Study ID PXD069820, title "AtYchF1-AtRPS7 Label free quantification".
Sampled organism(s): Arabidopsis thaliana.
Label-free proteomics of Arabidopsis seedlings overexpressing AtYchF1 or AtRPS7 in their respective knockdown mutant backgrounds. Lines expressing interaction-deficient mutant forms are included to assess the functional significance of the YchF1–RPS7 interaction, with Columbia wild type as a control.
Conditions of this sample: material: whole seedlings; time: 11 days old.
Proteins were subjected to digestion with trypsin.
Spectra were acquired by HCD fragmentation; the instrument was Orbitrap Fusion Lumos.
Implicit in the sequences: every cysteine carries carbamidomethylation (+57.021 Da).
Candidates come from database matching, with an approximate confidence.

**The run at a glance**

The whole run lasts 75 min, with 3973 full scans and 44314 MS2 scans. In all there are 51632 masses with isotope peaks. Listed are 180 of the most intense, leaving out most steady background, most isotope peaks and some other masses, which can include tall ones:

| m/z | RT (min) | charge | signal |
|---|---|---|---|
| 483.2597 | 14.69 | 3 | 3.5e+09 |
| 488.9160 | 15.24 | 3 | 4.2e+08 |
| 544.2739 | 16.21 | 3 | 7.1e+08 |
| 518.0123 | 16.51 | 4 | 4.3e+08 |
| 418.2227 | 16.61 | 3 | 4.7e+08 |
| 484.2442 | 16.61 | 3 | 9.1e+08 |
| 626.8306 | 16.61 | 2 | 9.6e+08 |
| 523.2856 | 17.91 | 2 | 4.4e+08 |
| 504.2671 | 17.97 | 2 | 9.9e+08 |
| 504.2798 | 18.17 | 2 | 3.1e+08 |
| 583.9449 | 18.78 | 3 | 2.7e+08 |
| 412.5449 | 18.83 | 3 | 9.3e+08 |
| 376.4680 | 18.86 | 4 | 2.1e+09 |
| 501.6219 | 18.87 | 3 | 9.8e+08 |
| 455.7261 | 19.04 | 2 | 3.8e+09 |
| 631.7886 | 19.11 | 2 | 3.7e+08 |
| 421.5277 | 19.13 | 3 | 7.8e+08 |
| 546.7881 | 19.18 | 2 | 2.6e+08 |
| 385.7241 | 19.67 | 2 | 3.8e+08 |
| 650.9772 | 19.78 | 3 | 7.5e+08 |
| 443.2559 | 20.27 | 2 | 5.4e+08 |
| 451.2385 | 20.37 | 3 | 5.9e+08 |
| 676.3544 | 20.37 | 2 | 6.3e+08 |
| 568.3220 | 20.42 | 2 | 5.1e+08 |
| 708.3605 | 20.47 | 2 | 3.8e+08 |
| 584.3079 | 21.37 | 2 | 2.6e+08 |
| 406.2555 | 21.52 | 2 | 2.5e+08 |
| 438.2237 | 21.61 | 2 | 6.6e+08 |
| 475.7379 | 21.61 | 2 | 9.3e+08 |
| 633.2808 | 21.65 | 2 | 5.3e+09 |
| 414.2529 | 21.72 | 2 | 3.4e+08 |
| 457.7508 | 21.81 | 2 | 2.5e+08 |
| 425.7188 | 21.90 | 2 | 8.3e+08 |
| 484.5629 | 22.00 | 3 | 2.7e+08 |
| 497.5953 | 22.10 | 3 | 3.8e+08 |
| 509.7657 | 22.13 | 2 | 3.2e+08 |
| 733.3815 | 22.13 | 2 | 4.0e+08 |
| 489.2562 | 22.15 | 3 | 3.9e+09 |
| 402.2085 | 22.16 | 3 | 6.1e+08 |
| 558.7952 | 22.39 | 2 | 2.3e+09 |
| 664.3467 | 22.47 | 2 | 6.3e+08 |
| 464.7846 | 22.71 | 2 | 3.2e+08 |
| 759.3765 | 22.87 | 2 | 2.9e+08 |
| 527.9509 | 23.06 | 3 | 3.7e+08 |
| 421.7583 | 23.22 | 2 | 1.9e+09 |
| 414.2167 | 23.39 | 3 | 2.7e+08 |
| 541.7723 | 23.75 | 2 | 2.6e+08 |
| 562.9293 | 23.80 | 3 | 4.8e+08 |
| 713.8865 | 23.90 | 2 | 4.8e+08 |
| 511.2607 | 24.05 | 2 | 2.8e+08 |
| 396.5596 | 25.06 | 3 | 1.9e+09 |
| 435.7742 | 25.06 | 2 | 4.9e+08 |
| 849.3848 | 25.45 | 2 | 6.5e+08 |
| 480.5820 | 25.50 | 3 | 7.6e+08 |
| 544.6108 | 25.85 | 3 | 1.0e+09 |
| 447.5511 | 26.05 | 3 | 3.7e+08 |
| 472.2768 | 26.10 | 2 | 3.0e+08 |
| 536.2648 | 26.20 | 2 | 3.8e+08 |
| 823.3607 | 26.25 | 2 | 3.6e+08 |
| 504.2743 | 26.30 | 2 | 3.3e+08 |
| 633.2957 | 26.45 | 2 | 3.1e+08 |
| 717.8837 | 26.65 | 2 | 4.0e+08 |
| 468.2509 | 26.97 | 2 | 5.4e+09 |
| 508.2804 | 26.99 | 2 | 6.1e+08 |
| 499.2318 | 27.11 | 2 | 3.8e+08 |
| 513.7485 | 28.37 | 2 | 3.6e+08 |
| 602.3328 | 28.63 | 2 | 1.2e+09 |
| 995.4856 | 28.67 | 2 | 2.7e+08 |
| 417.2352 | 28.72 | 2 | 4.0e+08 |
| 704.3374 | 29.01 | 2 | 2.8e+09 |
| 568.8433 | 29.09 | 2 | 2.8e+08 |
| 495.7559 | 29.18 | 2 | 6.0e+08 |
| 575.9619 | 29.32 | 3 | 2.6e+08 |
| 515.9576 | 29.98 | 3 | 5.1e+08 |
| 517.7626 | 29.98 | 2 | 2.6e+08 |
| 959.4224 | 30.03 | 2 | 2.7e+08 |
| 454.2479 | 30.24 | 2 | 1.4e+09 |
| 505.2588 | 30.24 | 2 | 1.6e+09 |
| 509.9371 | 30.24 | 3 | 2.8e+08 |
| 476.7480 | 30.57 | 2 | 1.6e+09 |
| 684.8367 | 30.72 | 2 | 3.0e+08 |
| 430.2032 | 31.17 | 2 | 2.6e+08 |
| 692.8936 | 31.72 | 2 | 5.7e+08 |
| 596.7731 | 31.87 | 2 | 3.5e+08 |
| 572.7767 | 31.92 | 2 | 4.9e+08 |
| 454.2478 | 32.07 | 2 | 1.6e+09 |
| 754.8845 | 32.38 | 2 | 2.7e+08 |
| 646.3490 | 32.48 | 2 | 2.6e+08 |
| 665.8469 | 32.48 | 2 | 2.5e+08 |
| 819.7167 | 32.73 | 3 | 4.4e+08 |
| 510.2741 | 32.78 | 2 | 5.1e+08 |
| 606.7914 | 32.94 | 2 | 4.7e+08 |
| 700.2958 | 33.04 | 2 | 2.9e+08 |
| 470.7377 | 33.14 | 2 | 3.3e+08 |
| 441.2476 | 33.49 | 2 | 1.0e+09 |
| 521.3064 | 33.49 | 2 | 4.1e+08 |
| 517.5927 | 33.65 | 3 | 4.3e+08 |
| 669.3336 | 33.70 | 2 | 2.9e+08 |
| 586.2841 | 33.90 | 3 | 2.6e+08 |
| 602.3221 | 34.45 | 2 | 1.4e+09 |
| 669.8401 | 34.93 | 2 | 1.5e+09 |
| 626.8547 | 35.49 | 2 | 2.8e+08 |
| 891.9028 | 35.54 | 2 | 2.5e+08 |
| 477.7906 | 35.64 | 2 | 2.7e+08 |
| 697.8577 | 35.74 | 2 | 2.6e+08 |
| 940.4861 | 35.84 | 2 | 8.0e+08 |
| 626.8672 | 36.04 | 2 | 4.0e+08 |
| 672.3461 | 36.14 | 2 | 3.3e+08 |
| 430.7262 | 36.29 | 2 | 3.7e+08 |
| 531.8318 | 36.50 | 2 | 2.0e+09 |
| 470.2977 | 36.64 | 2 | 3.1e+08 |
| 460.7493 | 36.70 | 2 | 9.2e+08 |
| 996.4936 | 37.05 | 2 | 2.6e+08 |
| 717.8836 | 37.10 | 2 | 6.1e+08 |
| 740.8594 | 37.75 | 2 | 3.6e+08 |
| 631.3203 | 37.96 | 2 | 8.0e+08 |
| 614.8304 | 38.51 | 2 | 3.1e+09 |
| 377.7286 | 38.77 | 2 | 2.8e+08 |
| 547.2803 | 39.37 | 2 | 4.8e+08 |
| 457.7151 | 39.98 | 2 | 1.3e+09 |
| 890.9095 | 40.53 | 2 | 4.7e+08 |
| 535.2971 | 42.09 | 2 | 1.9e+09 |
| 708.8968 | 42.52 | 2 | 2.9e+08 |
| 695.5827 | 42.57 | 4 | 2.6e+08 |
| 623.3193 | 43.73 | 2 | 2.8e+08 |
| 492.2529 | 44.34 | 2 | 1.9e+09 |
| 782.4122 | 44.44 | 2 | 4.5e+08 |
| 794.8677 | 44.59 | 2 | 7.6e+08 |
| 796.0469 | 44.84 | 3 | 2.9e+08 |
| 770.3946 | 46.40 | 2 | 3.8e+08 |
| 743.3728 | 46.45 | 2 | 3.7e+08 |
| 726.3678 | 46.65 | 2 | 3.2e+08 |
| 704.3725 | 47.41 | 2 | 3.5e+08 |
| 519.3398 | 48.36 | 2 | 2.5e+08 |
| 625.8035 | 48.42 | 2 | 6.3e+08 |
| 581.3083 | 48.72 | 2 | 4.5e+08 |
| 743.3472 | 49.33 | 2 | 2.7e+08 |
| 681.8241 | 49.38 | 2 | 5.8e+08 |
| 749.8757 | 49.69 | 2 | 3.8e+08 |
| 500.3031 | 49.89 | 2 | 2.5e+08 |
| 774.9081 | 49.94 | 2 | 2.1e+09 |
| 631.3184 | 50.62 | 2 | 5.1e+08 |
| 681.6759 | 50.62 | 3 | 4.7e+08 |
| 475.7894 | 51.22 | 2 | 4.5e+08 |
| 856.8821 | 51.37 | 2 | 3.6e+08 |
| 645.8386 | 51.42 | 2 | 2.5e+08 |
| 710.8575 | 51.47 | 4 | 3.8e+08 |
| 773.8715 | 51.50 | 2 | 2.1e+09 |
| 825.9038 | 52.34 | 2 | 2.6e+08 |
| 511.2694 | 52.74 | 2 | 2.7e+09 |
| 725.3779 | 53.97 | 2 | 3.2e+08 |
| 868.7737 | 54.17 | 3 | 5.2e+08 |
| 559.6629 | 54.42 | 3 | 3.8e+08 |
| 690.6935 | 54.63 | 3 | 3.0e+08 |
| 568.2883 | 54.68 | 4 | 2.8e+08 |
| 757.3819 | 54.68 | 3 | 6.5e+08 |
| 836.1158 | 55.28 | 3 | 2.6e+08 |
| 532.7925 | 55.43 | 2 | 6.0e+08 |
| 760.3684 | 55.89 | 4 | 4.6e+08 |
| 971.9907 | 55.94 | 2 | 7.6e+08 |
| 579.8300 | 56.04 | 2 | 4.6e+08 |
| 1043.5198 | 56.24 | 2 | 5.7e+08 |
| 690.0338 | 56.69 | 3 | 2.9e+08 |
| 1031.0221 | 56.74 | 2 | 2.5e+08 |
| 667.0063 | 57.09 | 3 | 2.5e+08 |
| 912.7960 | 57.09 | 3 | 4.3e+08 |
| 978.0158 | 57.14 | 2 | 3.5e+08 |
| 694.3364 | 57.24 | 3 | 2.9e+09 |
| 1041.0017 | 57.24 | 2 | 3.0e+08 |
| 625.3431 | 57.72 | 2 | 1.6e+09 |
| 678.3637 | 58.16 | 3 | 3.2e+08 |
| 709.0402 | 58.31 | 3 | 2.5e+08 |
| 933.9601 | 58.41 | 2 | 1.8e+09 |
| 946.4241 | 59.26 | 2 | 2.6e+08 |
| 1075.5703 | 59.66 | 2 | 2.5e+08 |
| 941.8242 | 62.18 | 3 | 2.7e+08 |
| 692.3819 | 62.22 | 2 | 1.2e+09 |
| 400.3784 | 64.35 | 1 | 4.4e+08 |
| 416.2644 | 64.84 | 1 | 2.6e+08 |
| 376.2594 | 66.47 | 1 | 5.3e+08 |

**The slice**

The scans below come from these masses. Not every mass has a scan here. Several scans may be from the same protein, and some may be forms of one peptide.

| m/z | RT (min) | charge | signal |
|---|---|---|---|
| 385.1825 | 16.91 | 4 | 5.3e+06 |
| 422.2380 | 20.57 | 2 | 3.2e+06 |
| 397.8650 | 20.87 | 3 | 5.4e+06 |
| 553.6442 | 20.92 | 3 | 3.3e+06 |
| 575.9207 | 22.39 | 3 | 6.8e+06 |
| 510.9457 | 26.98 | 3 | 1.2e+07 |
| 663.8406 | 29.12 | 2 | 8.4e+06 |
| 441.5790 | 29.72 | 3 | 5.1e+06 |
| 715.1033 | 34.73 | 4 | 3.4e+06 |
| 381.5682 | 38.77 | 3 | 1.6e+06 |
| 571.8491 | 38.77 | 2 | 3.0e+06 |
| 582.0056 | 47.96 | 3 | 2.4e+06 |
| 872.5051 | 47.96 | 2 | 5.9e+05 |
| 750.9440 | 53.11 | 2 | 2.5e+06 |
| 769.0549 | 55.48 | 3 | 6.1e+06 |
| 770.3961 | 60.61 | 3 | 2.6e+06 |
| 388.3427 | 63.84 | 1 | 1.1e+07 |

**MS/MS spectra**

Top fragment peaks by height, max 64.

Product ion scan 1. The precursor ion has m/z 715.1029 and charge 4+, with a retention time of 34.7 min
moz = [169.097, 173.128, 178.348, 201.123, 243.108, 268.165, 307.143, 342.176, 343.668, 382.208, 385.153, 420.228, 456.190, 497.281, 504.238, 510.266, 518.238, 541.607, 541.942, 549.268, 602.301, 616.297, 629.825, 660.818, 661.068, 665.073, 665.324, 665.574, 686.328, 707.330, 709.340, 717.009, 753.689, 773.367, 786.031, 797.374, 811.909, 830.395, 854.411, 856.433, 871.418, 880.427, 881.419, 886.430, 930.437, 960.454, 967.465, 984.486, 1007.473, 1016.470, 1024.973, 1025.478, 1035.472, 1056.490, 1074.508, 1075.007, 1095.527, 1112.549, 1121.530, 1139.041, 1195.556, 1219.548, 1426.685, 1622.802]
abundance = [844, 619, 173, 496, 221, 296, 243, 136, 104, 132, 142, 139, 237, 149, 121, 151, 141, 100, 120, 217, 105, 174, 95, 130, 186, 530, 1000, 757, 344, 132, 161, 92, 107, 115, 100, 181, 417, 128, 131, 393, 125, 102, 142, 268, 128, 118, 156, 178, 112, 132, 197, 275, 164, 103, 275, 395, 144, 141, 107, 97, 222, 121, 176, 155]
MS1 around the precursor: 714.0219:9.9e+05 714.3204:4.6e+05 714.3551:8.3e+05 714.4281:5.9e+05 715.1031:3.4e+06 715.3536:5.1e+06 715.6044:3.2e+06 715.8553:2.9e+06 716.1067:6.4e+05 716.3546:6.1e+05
Fragment ions:
| m/z | ion |
|---|---|
| 307.143 | y2 |
| 420.228 | y3 |
| 549.268 | y4 |
| 686.328 | y5 |
| 343.668 | y5++ |
| 856.433 | y7 |
| 984.486 | y8 |
| 1112.549 | y9 |
| 1426.685 | y11 |
| 1622.802 | y13 |
| 811.909 | y13++ |
| 541.607 | y13+++ |
| 960.454 | y15++ |
| 1024.973 | y16++ |
| 1074.508 | y17++ |
| 1195.556 | y19++ |
| 797.374 | y19+++ |
| 830.395 | y20+++ |
| 886.430 | y22+++ |
| 665.073 | y22++++ |
| 201.123 | b2 |
| 967.465 | y8-NH3 |
| 1095.527 | y9-NH3 |
| 173.128 | a2 |
| 169.097 | PA internal |
| 243.108 | NQ internal |
| 268.165 | PAV internal |
| 342.176 | VNQ internal |
| 382.208 | PAVN internal |
| 510.266 | PAVNQ internal |
| 541.942 | y13+++ 13C |
| 665.324 | y22++++ 13C |
| 665.574 | y22++++ 13C2 |
| 1025.478 | y16++ 13C |
| 1075.007 | y17++ 13C |
Suggested sequence: VTPAVNQVECHPVWQQQGLHELCK
Chance of being right: 99%
Alternative assignments: none close
Source protein: Aldo-keto reductase family 4 member C8 (AKR4C8, O80944)

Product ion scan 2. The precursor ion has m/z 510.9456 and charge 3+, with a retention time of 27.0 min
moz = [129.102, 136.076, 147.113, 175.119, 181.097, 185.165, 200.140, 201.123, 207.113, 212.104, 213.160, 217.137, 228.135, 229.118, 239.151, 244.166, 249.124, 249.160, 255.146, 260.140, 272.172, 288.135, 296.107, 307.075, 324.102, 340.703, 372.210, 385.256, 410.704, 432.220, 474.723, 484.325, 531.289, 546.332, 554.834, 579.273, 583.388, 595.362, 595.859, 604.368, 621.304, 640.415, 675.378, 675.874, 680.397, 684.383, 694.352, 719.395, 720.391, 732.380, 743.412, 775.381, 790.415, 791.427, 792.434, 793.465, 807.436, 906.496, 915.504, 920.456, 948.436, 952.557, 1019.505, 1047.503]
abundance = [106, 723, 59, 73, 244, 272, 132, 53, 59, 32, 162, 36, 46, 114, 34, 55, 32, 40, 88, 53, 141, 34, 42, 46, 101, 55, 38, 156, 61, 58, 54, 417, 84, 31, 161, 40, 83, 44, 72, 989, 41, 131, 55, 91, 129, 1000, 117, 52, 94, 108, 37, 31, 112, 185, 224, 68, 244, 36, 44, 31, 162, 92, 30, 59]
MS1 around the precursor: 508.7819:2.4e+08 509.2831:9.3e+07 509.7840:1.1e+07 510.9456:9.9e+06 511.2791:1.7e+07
Fragment ions:
| m/z | ion |
|---|---|
| 175.119 | y1 |
| 272.172 | y2 |
| 385.256 | y3 |
| 484.325 | y4 |
| 583.388 | y5 |
| 640.415 | y6 |
| 952.557 | y9 |
| 554.834 | y10++ |
| 604.368 | y11++ |
| 684.383 | y12++ |
| 324.102 | b2 |
| 579.273 | b4 |
| 948.436 | b8 |
| 474.723 | b8++ |
| 1047.503 | b9 |
| 255.146 | y2-NH3 |
| 595.362 | y11-H2O++ |
| 595.859 | y11-NH3++ |
| 675.378 | y12-H2O++ |
| 675.874 | y12-NH3++ |
| 296.107 | a2 |
| 1019.505 | a9 |
| 185.165 | VL-CO internal |
| 212.104 | PN internal |
| 213.160 | VL internal |
| 136.076 | Imm-Y |
Suggested sequence: YCVRPNTGVVLPR
Chance of being right: 99%
Alternative assignments: none close
Source protein: Vesicle-associated protein 1-1 (PVA11, Q8VZ95)

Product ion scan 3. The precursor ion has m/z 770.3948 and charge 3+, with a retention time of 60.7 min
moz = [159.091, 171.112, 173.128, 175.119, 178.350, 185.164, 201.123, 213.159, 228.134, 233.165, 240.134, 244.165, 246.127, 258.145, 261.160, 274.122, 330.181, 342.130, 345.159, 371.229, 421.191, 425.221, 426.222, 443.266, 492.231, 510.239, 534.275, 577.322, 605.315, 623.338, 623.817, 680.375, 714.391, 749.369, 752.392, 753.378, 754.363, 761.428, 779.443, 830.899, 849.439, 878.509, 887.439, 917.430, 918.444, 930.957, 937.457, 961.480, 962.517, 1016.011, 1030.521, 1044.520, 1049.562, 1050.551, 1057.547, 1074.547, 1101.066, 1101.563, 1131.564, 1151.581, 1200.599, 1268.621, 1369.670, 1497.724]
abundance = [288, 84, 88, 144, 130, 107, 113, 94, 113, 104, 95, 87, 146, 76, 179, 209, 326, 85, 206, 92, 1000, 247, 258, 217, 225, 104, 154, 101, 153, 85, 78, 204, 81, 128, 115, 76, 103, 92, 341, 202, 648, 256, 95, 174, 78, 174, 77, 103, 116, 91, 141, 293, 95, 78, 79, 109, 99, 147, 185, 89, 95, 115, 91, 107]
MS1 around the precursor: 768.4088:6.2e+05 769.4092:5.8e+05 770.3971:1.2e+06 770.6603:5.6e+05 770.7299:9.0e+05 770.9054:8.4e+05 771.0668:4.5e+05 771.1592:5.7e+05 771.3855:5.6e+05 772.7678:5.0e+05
Fragment ions:
| m/z | ion |
|---|---|
| 623.338 | y5 |
| 752.392 | y6 |
| 849.439 | y7 |
| 425.221 | y7++ |
| 962.517 | y8 |
| 1049.562 | y9 |
| 1497.724 | y12 |
| 749.369 | y12++ |
| 371.229 | b3 |
| 1074.547 | b9 |
| 961.480 | y16-NH3++ |
| 342.130 | PED internal |
| 159.091 | Imm-W |
Suggested sequence: LKENLDVFDWSIPEDLFTK
Chance of being right: 90%
Alternative assignments: none close
Source protein: Aldo-keto reductase family 4 member C8 (AKR4C8, O80944)

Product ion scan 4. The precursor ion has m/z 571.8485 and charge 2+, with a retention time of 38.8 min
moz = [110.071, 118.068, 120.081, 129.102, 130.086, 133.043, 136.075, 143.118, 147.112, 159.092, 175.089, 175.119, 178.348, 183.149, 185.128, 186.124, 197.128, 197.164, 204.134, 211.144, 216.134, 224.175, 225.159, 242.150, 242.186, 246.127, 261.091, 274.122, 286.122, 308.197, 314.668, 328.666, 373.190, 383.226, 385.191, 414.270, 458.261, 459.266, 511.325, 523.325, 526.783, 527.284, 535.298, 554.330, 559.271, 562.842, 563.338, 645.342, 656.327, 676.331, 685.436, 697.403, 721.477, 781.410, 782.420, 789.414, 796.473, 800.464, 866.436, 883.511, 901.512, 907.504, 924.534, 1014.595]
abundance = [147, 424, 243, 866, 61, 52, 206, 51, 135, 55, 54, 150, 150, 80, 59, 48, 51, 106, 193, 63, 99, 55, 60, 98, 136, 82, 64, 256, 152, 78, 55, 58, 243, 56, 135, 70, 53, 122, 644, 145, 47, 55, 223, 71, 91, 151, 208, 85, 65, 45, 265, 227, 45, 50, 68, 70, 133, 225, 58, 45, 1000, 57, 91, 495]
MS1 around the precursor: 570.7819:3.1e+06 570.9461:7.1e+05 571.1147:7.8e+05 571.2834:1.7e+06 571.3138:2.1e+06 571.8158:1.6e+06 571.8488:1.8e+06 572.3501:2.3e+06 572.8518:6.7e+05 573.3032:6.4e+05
Fragment ions:
| m/z | ion |
|---|---|
| 175.119 | y1 |
| 459.266 | y4 |
| 685.436 | y6 |
| 800.464 | y7 |
| 901.512 | y8 |
| 1014.595 | y9 |
| 242.186 | b2 |
| 458.261 | b4 |
| 224.175 | b2-H2O |
| 225.159 | b2-NH3 |
| 562.842 | prec-H2O++ |
| 563.338 | prec-NH3++ |
Suggested sequence: KLTDLLNVAR
Chance of being right: 99%
Alternative assignments: none close
Source protein: Aldo-keto reductase family 4 member C8 (AKR4C8, O80944)

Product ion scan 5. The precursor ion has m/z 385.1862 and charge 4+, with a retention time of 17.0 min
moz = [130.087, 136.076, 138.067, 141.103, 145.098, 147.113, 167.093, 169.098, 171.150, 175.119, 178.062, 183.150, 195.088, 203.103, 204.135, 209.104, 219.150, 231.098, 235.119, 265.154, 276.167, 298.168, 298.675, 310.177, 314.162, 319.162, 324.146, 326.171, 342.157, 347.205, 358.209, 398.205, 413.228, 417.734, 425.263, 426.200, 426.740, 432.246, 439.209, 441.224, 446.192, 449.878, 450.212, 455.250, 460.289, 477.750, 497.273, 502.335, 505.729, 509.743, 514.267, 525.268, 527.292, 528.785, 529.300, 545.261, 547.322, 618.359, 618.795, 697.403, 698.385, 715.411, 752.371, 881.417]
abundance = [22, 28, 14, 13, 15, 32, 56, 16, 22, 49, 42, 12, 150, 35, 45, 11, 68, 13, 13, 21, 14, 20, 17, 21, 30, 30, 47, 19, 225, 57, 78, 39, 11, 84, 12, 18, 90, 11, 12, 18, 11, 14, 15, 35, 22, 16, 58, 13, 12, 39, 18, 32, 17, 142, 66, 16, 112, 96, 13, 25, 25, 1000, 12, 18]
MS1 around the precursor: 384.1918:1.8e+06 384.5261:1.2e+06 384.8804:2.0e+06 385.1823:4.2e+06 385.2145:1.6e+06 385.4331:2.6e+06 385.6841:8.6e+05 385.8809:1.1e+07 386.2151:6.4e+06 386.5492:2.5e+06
Fragment ions:
| m/z | ion |
|---|---|
| 147.113 | y1 |
| 310.177 | y2 |
| 514.267 | y4 |
| 326.171 | y5++ |
| 752.371 | y6 |
| 881.417 | y7 |
| 509.743 | y8++ |
| 545.261 | y9++ |
| 618.795 | y10++ |
| 342.157 | b9+++ |
| 130.087 | y1-NH3 |
| 145.098 | a2 |
| 136.076 | Imm-Y |
Suggested sequence: ATEFAHETHGFYK
Chance of being right: 90%
Alternative assignments: none close
Source protein: Aldo-keto reductase family 4 member C8 (AKR4C8, O80944)

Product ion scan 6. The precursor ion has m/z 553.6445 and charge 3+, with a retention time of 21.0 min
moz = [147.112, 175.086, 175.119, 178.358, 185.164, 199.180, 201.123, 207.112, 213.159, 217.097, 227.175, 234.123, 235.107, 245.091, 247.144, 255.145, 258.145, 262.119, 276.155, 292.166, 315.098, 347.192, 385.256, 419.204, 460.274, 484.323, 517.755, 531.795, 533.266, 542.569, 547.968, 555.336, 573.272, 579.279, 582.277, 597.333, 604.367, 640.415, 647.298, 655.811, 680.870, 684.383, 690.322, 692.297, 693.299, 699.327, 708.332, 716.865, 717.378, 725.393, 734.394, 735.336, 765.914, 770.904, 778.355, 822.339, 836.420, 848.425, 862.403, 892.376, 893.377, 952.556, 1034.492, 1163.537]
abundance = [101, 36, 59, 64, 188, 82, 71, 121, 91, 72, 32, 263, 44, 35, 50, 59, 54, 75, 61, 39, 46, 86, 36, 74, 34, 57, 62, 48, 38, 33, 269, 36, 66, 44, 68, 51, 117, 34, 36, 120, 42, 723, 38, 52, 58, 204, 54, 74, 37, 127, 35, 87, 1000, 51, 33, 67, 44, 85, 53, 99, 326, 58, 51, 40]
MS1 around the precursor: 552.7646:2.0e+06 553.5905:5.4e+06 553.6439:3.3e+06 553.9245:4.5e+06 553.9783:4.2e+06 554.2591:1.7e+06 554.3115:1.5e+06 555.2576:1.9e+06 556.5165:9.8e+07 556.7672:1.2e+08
Against scan 2, this peptide measures about 128.10 Da heavier. The peaks in common include that scan's y1, y3, y4, y6, y9, y11++ and y12++.
Fragment ions:
| m/z | ion |
|---|---|
| 175.119 | y1 |
| 385.256 | y3 |
| 484.323 | y4 |
| 640.415 | y6 |
| 952.556 | y9 |
| 604.367 | y11++ |
| 684.383 | y12++ |
| 765.914 | y13++ |
| 292.166 | b2 |
| 255.145 | y2-NH3 |
| 734.394 | b13-NH3++ |
| 547.968 | prec-NH3+++ |
| 258.145 | TGV internal |
Suggested sequence: KYCVRPNTGVVLPR
Chance of being right: 99%
Alternative assignments: none close
Source protein: Vesicle-associated protein 1-1 (PVA11, Q8VZ95)
Probably co-isolated: NFSFEDANHHIAEK, 3+, precursor 553.59. Ions: y1 147.112, b2 262.119, y2 276.155, y3 347.192, y4 460.274, y5 597.333, y10 1163.537

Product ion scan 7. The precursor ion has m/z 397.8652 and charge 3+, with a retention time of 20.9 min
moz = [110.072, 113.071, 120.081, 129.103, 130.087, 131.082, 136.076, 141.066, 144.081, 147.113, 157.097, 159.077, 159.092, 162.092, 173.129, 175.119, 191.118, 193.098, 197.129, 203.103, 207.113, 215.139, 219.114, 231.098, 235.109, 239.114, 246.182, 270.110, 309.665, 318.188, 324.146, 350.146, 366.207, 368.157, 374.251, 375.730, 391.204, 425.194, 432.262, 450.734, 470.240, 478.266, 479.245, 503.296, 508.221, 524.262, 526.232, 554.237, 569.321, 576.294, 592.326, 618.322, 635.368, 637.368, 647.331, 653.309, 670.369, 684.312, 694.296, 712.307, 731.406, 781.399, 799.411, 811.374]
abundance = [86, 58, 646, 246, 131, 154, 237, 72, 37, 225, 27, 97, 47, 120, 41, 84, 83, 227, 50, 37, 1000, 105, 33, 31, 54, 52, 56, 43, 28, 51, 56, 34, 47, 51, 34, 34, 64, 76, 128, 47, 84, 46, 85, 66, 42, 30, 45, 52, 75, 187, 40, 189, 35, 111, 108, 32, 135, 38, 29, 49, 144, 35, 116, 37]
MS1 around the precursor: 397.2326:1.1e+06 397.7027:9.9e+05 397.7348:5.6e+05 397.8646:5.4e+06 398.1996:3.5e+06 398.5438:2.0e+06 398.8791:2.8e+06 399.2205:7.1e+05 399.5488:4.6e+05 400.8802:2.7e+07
Fragment ions:
| m/z | ion |
|---|---|
| 147.113 | y1 |
| 246.182 | y2 |
| 432.262 | y3 |
| 569.321 | y4 |
| 670.369 | y5 |
| 799.411 | y6 |
| 450.734 | y7++ |
| 479.245 | y8++ |
| 235.109 | b2 |
| 129.103 | y1-H2O |
| 130.087 | y1-NH3 |
| 781.399 | y6-H2O |
| 391.204 | y6-H2O++ |
| 470.240 | y8-H2O++ |
| 207.113 | a2 |
| 131.082 | GT-CO internal |
| 141.066 | GT-H2O internal |
| 159.077 | GT internal |
| 203.103 | TE-CO internal |
| 231.098 | TE internal |
| 239.114 | TH internal |
| 324.146 | HW internal |
| 350.146 | ETH-H2O internal |
| 368.157 | ETH internal |
| 425.194 | THW internal |
| 524.262 | THWV internal |
| 554.237 | ETHW internal |
| 110.072 | Imm-H |
| 120.081 | Imm-F |
| 159.092 | Imm-W |
Suggested sequence: SFGTETHWVK
Chance of being right: 99%
Alternative assignments: none close
Source protein: Uracil phosphoribosyltransferase, chloroplastic (UPP, Q9M336)
Probably co-isolated: GYEIIDEAKR, 3+, precursor 398.54. Ions: y1 175.119, y3 374.251, y4 503.296, y5 618.322, y6 731.406

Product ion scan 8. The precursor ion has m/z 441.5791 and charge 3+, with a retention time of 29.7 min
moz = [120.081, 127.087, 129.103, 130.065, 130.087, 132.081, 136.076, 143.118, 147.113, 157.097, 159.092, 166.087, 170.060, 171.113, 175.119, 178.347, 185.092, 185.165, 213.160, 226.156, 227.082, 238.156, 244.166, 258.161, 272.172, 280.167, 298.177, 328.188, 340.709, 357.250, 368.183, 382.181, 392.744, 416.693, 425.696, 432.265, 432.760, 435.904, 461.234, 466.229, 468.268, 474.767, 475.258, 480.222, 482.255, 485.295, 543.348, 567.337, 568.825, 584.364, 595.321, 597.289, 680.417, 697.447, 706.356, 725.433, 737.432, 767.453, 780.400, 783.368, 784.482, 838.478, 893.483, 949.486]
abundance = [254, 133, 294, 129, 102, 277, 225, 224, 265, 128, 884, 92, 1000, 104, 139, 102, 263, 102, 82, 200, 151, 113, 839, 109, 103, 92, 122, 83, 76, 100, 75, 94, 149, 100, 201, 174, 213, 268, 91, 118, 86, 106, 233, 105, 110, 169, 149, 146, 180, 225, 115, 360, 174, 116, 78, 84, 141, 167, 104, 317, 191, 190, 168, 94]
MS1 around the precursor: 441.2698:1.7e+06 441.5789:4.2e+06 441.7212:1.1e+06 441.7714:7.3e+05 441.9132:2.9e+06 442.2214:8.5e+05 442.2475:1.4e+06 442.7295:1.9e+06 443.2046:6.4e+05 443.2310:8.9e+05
Fragment ions:
| m/z | ion |
|---|---|
| 147.113 | y1 |
| 244.166 | y2 |
| 357.250 | y3 |
| 543.348 | y5 |
| 680.417 | y6 |
| 340.709 | y6++ |
| 737.432 | y7 |
| 838.478 | y8 |
| 568.825 | y11++ |
| 129.103 | y1-H2O |
| 130.087 | y1-NH3 |
| 226.156 | y2-H2O |
| 474.767 | y9-H2O++ |
| 475.258 | y9-NH3++ |
| 382.181 | b7-NH3++ |
| 425.696 | b8-NH3++ |
| 435.904 | prec-NH3+++ |
| 159.092 | Imm-W |
Suggested sequence: WGLQTGHSVLPK
Chance of being right: 99%
Alternative assignments: none close
Source protein: Aldo-keto reductase family 4 member C8 (AKR4C8, O80944)

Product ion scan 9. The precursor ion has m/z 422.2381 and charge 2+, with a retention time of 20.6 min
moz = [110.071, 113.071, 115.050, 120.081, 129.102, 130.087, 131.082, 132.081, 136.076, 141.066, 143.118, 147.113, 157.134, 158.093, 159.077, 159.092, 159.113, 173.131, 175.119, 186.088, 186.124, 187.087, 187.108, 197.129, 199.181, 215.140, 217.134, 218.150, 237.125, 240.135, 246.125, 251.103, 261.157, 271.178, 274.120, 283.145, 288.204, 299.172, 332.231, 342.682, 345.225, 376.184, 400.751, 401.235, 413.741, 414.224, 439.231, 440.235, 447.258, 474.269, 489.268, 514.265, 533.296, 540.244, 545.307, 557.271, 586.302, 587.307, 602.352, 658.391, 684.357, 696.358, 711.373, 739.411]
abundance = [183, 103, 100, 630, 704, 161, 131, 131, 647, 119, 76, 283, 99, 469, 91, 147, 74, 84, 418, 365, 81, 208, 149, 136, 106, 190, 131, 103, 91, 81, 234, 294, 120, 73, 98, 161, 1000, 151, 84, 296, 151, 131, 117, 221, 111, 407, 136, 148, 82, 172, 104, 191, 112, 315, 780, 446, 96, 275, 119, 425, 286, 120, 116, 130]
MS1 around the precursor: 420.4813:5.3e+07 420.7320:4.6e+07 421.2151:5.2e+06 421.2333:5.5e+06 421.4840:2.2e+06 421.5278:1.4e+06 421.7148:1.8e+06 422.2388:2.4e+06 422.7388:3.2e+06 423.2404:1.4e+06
Fragment ions:
| m/z | ion |
|---|---|
| 175.119 | y1 |
| 345.225 | y3 |
| 474.269 | y4 |
| 545.307 | y5 |
| 658.391 | y6 |
| 186.088 | b2 |
| 299.172 | b3 |
| 158.093 | a2 |
| 271.178 | a3 |
Suggested sequence: NAIAELGR
Chance of being right: 98%
Alternative assignments: none close
Source protein: Uracil phosphoribosyltransferase, chloroplastic (UPP, Q9M336)

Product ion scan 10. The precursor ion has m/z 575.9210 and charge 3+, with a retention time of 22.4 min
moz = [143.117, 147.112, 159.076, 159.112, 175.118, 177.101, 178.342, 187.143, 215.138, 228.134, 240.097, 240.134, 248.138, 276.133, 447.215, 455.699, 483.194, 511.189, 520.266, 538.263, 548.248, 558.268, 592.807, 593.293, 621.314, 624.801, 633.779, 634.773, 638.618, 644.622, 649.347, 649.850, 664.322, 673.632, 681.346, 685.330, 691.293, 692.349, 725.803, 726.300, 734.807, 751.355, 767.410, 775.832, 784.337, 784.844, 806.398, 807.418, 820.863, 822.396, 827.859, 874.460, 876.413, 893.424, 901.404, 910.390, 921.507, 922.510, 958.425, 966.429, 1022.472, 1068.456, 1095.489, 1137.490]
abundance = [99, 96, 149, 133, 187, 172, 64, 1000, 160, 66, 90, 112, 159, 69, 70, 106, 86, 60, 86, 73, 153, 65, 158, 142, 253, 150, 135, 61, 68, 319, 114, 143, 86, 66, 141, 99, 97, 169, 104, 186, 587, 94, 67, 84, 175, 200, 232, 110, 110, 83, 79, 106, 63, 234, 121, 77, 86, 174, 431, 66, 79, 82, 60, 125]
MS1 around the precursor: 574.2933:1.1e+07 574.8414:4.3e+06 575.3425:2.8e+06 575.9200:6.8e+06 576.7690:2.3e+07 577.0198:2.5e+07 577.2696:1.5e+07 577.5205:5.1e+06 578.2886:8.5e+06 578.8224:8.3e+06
Fragment ions:
| m/z | ion |
|---|---|
| 175.118 | y1 |
| 538.263 | y4 |
| 685.330 | y5 |
| 901.404 | y7 |
| 958.425 | y8 |
| 1095.489 | y9 |
| 548.248 | y9++ |
| 633.779 | y11++ |
| 691.293 | y12++ |
| 734.807 | y13++ |
| 784.337 | y14++ |
| 827.859 | y15++ |
| 159.076 | b2 |
| 725.803 | y13-H2O++ |
| 726.300 | y13-NH3++ |
| 775.832 | y14-NH3++ |
| 240.134 | b3-H2O |
| 784.844 | y14++ 13C |
Suggested sequence: ASVSDNGHGSEFSFER
Chance of being right: 99%
Alternative assignments: none close
Source protein: Vesicle-associated protein 1-1 (PVA11, Q8VZ95)
Probably co-isolated: TIASPGHGIMAMDESNATCGKR, 4+, precursor 576.77. Ions: b2 215.138, y4 520.266, y5 621.314, y6 692.349, y7 806.398, y8 893.424, y9 1022.472, y10 1137.490

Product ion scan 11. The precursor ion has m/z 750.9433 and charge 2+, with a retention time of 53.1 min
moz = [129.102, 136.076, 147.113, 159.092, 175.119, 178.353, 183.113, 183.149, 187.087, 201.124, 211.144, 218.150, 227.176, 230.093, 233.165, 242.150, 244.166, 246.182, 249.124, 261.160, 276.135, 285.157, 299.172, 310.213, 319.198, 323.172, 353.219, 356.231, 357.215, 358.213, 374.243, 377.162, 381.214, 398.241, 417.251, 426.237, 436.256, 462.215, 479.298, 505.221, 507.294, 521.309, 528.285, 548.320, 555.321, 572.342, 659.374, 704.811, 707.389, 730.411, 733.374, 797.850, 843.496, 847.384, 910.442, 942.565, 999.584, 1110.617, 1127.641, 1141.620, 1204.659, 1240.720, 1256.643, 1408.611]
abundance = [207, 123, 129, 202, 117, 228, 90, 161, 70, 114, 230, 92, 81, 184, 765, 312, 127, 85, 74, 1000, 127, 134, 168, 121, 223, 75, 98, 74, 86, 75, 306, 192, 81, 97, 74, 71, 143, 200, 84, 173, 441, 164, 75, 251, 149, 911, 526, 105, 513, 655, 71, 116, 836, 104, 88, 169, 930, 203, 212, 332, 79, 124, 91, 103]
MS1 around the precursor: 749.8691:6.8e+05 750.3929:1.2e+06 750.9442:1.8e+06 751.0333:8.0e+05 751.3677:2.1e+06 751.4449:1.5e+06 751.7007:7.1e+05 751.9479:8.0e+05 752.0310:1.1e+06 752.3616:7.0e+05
Fragment ions:
| m/z | ion |
|---|---|
| 147.113 | y1 |
| 218.150 | y2 |
| 319.198 | y3 |
| 572.342 | y6 |
| 659.374 | y7 |
| 730.411 | y8 |
| 843.496 | y9 |
| 942.565 | y10 |
| 999.584 | y11 |
| 1127.641 | y12 |
| 1240.720 | y13 |
| 261.160 | b2 |
| 374.243 | b3 |
| 129.102 | y1-H2O |
| 201.124 | y2-NH3 |
| 1110.617 | y12-NH3 |
| 356.231 | b3-H2O |
| 233.165 | a2 |
| 227.176 | LL internal |
| 242.150 | LQ internal |
| 285.157 | QGV internal |
| 299.172 | LQG internal |
| 398.241 | LQGV internal |
| 426.237 | PGVTA internal |
Suggested sequence: FLLQGVIASPGVTAK
Chance of being right: 99%
Alternative assignments: none close
Source protein: Vesicle-associated protein 1-1 (PVA11, Q8VZ95)

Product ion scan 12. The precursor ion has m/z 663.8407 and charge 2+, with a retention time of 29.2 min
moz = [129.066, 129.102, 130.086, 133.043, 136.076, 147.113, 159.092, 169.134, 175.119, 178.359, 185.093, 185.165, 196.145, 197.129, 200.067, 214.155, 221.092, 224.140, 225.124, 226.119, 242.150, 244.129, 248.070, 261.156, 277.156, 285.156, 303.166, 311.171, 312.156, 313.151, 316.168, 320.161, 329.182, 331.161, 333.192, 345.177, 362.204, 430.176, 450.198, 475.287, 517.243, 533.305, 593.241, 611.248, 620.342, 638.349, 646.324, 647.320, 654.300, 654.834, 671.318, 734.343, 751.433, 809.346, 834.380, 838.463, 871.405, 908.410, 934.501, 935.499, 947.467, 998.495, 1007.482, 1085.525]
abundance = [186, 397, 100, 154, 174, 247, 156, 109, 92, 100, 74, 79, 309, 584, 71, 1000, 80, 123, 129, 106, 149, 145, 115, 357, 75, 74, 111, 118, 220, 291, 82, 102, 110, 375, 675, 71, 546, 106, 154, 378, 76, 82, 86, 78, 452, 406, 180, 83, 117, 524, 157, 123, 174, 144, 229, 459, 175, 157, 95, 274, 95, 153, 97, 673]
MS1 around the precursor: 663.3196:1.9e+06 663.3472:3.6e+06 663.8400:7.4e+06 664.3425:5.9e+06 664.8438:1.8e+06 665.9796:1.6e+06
Fragment ions:
| m/z | ion |
|---|---|
| 147.113 | y1 |
| 261.156 | y2 |
| 362.204 | y3 |
| 475.287 | y4 |
| 638.349 | y5 |
| 751.433 | y6 |
| 838.463 | y7 |
| 998.495 | y8 |
| 1085.525 | y9 |
| 242.150 | b2 |
| 329.182 | b3 |
| 129.102 | y1-H2O |
| 130.086 | y1-NH3 |
| 244.129 | y2-NH3 |
| 345.177 | y3-NH3 |
| 620.342 | y5-H2O |
| 224.140 | b2-H2O |
| 225.124 | b2-NH3 |
| 311.171 | b3-H2O |
| 312.156 | b3-NH3 |
| 671.318 | b6-H2O |
| 834.380 | b7-H2O |
| 947.467 | b8-H2O |
| 214.155 | a2 |
| 654.834 | prec-H2O++ |
| 248.070 | SC internal |
| 277.156 | LY internal |
| 133.043 | Imm-C(cam) |
| 136.076 | Imm-Y |
Suggested sequence: QISCSLYLTNK
Chance of being right: 99%
Alternative assignments: none close
Source protein: Vesicle-associated protein 1-1 (PVA11, Q8VZ95)

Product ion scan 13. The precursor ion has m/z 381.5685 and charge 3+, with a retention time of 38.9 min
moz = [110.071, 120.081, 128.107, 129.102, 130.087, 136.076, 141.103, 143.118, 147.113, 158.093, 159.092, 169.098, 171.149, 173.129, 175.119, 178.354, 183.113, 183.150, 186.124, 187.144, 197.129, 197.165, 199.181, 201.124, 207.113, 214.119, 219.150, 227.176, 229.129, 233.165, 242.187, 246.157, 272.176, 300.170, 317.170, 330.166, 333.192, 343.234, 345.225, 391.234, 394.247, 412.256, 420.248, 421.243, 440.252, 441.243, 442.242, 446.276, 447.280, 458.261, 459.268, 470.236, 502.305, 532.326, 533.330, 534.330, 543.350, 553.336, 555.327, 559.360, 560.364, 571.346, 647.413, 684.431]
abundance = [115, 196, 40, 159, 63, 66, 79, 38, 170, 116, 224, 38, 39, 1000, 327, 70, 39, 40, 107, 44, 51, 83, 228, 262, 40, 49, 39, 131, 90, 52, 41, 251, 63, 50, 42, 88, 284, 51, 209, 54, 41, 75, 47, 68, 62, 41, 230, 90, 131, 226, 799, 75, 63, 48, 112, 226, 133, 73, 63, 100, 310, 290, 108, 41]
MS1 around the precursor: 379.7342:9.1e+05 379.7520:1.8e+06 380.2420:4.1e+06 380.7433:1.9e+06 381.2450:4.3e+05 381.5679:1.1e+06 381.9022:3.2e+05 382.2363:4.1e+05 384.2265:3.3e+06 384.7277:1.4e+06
The same neutral mass as scan 4, at another charge and at about the same time. The peaks in common include that scan's b2, b4, y1 and y4.
Fragment ions:
| m/z | ion |
|---|---|
| 175.119 | y1 |
| 246.157 | y2 |
| 345.225 | y3 |
| 459.268 | y4 |
| 242.187 | b2 |
| 343.234 | b3 |
| 458.261 | b4 |
| 571.346 | b5 |
| 684.431 | b6 |
| 158.093 | y1-NH3 |
| 229.129 | y2-NH3 |
| 442.242 | y4-NH3 |
| 555.327 | y5-NH3 |
| 440.252 | b4-H2O |
| 553.336 | b5-H2O |
| 543.350 | a5 |
| 330.166 | LTD internal |
Suggested sequence: KLTDLLNVAR
Chance of being right: 99%
Alternative assignments: none close
Source protein: Aldo-keto reductase family 4 member C8 (AKR4C8, O80944)

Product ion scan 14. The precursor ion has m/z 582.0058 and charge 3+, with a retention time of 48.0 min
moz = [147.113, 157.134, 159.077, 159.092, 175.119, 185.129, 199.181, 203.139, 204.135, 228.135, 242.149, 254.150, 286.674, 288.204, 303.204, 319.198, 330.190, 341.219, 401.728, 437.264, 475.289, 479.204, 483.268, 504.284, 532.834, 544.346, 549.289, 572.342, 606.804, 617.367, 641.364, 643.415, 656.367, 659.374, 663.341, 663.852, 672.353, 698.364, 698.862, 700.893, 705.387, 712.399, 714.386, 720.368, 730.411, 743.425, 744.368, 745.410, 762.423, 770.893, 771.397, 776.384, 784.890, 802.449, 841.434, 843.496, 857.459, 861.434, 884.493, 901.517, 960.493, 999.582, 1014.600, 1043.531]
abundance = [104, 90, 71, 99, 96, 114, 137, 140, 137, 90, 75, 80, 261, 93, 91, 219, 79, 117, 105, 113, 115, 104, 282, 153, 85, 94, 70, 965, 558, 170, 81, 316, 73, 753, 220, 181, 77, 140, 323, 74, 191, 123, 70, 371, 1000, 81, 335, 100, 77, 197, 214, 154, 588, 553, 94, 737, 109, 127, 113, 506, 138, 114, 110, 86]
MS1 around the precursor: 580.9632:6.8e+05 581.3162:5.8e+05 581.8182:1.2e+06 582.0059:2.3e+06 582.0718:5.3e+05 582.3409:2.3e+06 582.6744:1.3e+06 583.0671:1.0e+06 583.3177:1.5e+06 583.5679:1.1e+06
Compared with scan 11, this peptide measures about 243.12 Da heavier. Shared peaks include that scan's y1, y3, y6, y7, y8, y9 and y11. Moved by the same mass: scan 11's b2 to 504.284 (b4 here), b3 to 617.367 (b5 here).
Fragment ions:
| m/z | ion |
|---|---|
| 147.113 | y1 |
| 319.198 | y3 |
| 475.289 | y5 |
| 572.342 | y6 |
| 286.674 | y6++ |
| 659.374 | y7 |
| 330.190 | y7++ |
| 730.411 | y8 |
| 843.496 | y9 |
| 999.582 | y11 |
| 504.284 | b4 |
| 617.367 | b5 |
| 802.449 | b7 |
| 401.728 | b7++ |
| 901.517 | b8 |
| 1014.600 | b9 |
| 641.364 | y7-H2O |
| 712.399 | y8-H2O |
| 884.493 | b8-NH3 |
| 157.134 | IA-CO internal |
| 159.077 | AS internal |
| 185.129 | IA internal |
| 242.149 | LQ internal |
| 254.150 | PGV internal |
| 341.219 | GVIA internal |
Suggested sequence: DKFLLQGVIASPGVTAK
Chance of being right: 99%
Alternative assignments: none close
Source protein: Vesicle-associated protein 1-1 (PVA11, Q8VZ95)

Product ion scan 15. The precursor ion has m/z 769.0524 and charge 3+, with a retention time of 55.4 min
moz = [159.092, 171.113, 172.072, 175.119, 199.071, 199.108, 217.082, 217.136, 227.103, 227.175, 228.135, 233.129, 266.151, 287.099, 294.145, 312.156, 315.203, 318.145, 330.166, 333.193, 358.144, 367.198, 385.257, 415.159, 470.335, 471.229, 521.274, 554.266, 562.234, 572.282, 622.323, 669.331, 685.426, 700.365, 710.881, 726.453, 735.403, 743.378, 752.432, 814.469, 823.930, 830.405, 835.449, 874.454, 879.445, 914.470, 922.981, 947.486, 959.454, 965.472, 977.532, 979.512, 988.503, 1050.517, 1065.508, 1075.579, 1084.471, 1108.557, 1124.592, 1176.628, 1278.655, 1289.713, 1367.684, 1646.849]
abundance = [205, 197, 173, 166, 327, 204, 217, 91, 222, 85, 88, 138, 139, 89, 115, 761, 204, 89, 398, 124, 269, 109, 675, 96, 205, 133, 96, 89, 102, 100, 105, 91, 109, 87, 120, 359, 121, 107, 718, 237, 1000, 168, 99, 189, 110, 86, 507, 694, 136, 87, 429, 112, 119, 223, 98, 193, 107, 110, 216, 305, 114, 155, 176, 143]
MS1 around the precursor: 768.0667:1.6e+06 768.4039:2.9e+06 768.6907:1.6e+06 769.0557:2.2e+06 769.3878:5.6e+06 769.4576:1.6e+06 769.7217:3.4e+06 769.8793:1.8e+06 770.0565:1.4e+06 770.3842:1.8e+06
Fragment ions:
| m/z | ion |
|---|---|
| 333.193 | y2 |
| 521.274 | y4 |
| 622.323 | y5 |
| 735.403 | y6 |
| 947.486 | y8 |
| 1075.579 | y9 |
| 1176.628 | y10 |
| 1289.713 | y11 |
| 710.881 | y12++ |
| 1646.849 | y14 |
| 823.930 | y14++ |
| 874.454 | y15++ |
| 922.981 | y16++ |
| 988.503 | y17++ |
| 217.082 | b2 |
| 330.166 | b3 |
| 914.470 | y16-NH3++ |
| 199.071 | b2-H2O |
| 312.156 | b3-H2O |
| 171.113 | PT-CO internal |
| 199.108 | PT internal |
| 227.103 | PE internal |
| 358.144 | PEM internal |
| 471.229 | PEML internal |
| 669.331 | PTPEML internal |
| 159.092 | Imm-W |
Suggested sequence: ESLMPTPEMLTKPDITSTWK
Chance of being right: 99%
Alternative assignments: none close
Source protein: Aldo-keto reductase family 4 member C8 (AKR4C8, O80944)

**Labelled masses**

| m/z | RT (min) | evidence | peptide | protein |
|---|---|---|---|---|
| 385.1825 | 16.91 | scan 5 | ATEFAHETHGFYK | AKR4C8 |
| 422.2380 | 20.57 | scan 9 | NAIAELGR | UPP |
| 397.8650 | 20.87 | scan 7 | SFGTETHWVK | UPP |
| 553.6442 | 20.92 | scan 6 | KYCVRPNTGVVLPR | PVA11 |
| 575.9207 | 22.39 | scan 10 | ASVSDNGHGSEFSFER | PVA11 |
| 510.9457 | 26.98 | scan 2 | YCVRPNTGVVLPR | PVA11 |
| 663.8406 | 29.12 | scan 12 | QISCSLYLTNK | PVA11 |
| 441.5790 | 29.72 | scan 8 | WGLQTGHSVLPK | AKR4C8 |
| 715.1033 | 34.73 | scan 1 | VTPAVNQVECHPVWQQQGLHELCK | AKR4C8 |
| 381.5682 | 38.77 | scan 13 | KLTDLLNVAR | AKR4C8 |
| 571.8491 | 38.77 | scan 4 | KLTDLLNVAR | AKR4C8 |
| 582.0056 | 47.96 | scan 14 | DKFLLQGVIASPGVTAK | PVA11 |
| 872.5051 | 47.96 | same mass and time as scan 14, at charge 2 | DKFLLQGVIASPGVTAK | PVA11 |
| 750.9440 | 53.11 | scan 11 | FLLQGVIASPGVTAK | PVA11 |
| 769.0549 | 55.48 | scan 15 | ESLMPTPEMLTKPDITSTWK | AKR4C8 |
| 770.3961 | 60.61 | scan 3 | LKENLDVFDWSIPEDLFTK | AKR4C8 |
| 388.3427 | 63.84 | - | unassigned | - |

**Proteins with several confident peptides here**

- Scans 1, 3, 4, 5, 8, 13 and 15: 6 peptides of Aldo-keto reductase family 4 member C8 (AKR4C8, O80944). These scans cover residues 118-137, 160-193, 241-252, 259-277 and 289-301 of its 311 residues.
- Scans 2, 6, 10, 11, 12 and 14: 6 peptides of Vesicle-associated protein 1-1 (PVA11, Q8VZ95). These scans cover residues 39-49, 65-78, 101-117 and 163-178 of its 256 residues.
- Scans 7 and 9: 2 peptides of Uracil phosphoribosyltransferase, chloroplastic (UPP, Q9M336). These scans cover residues 108-115 and 287-296 of its 296 residues.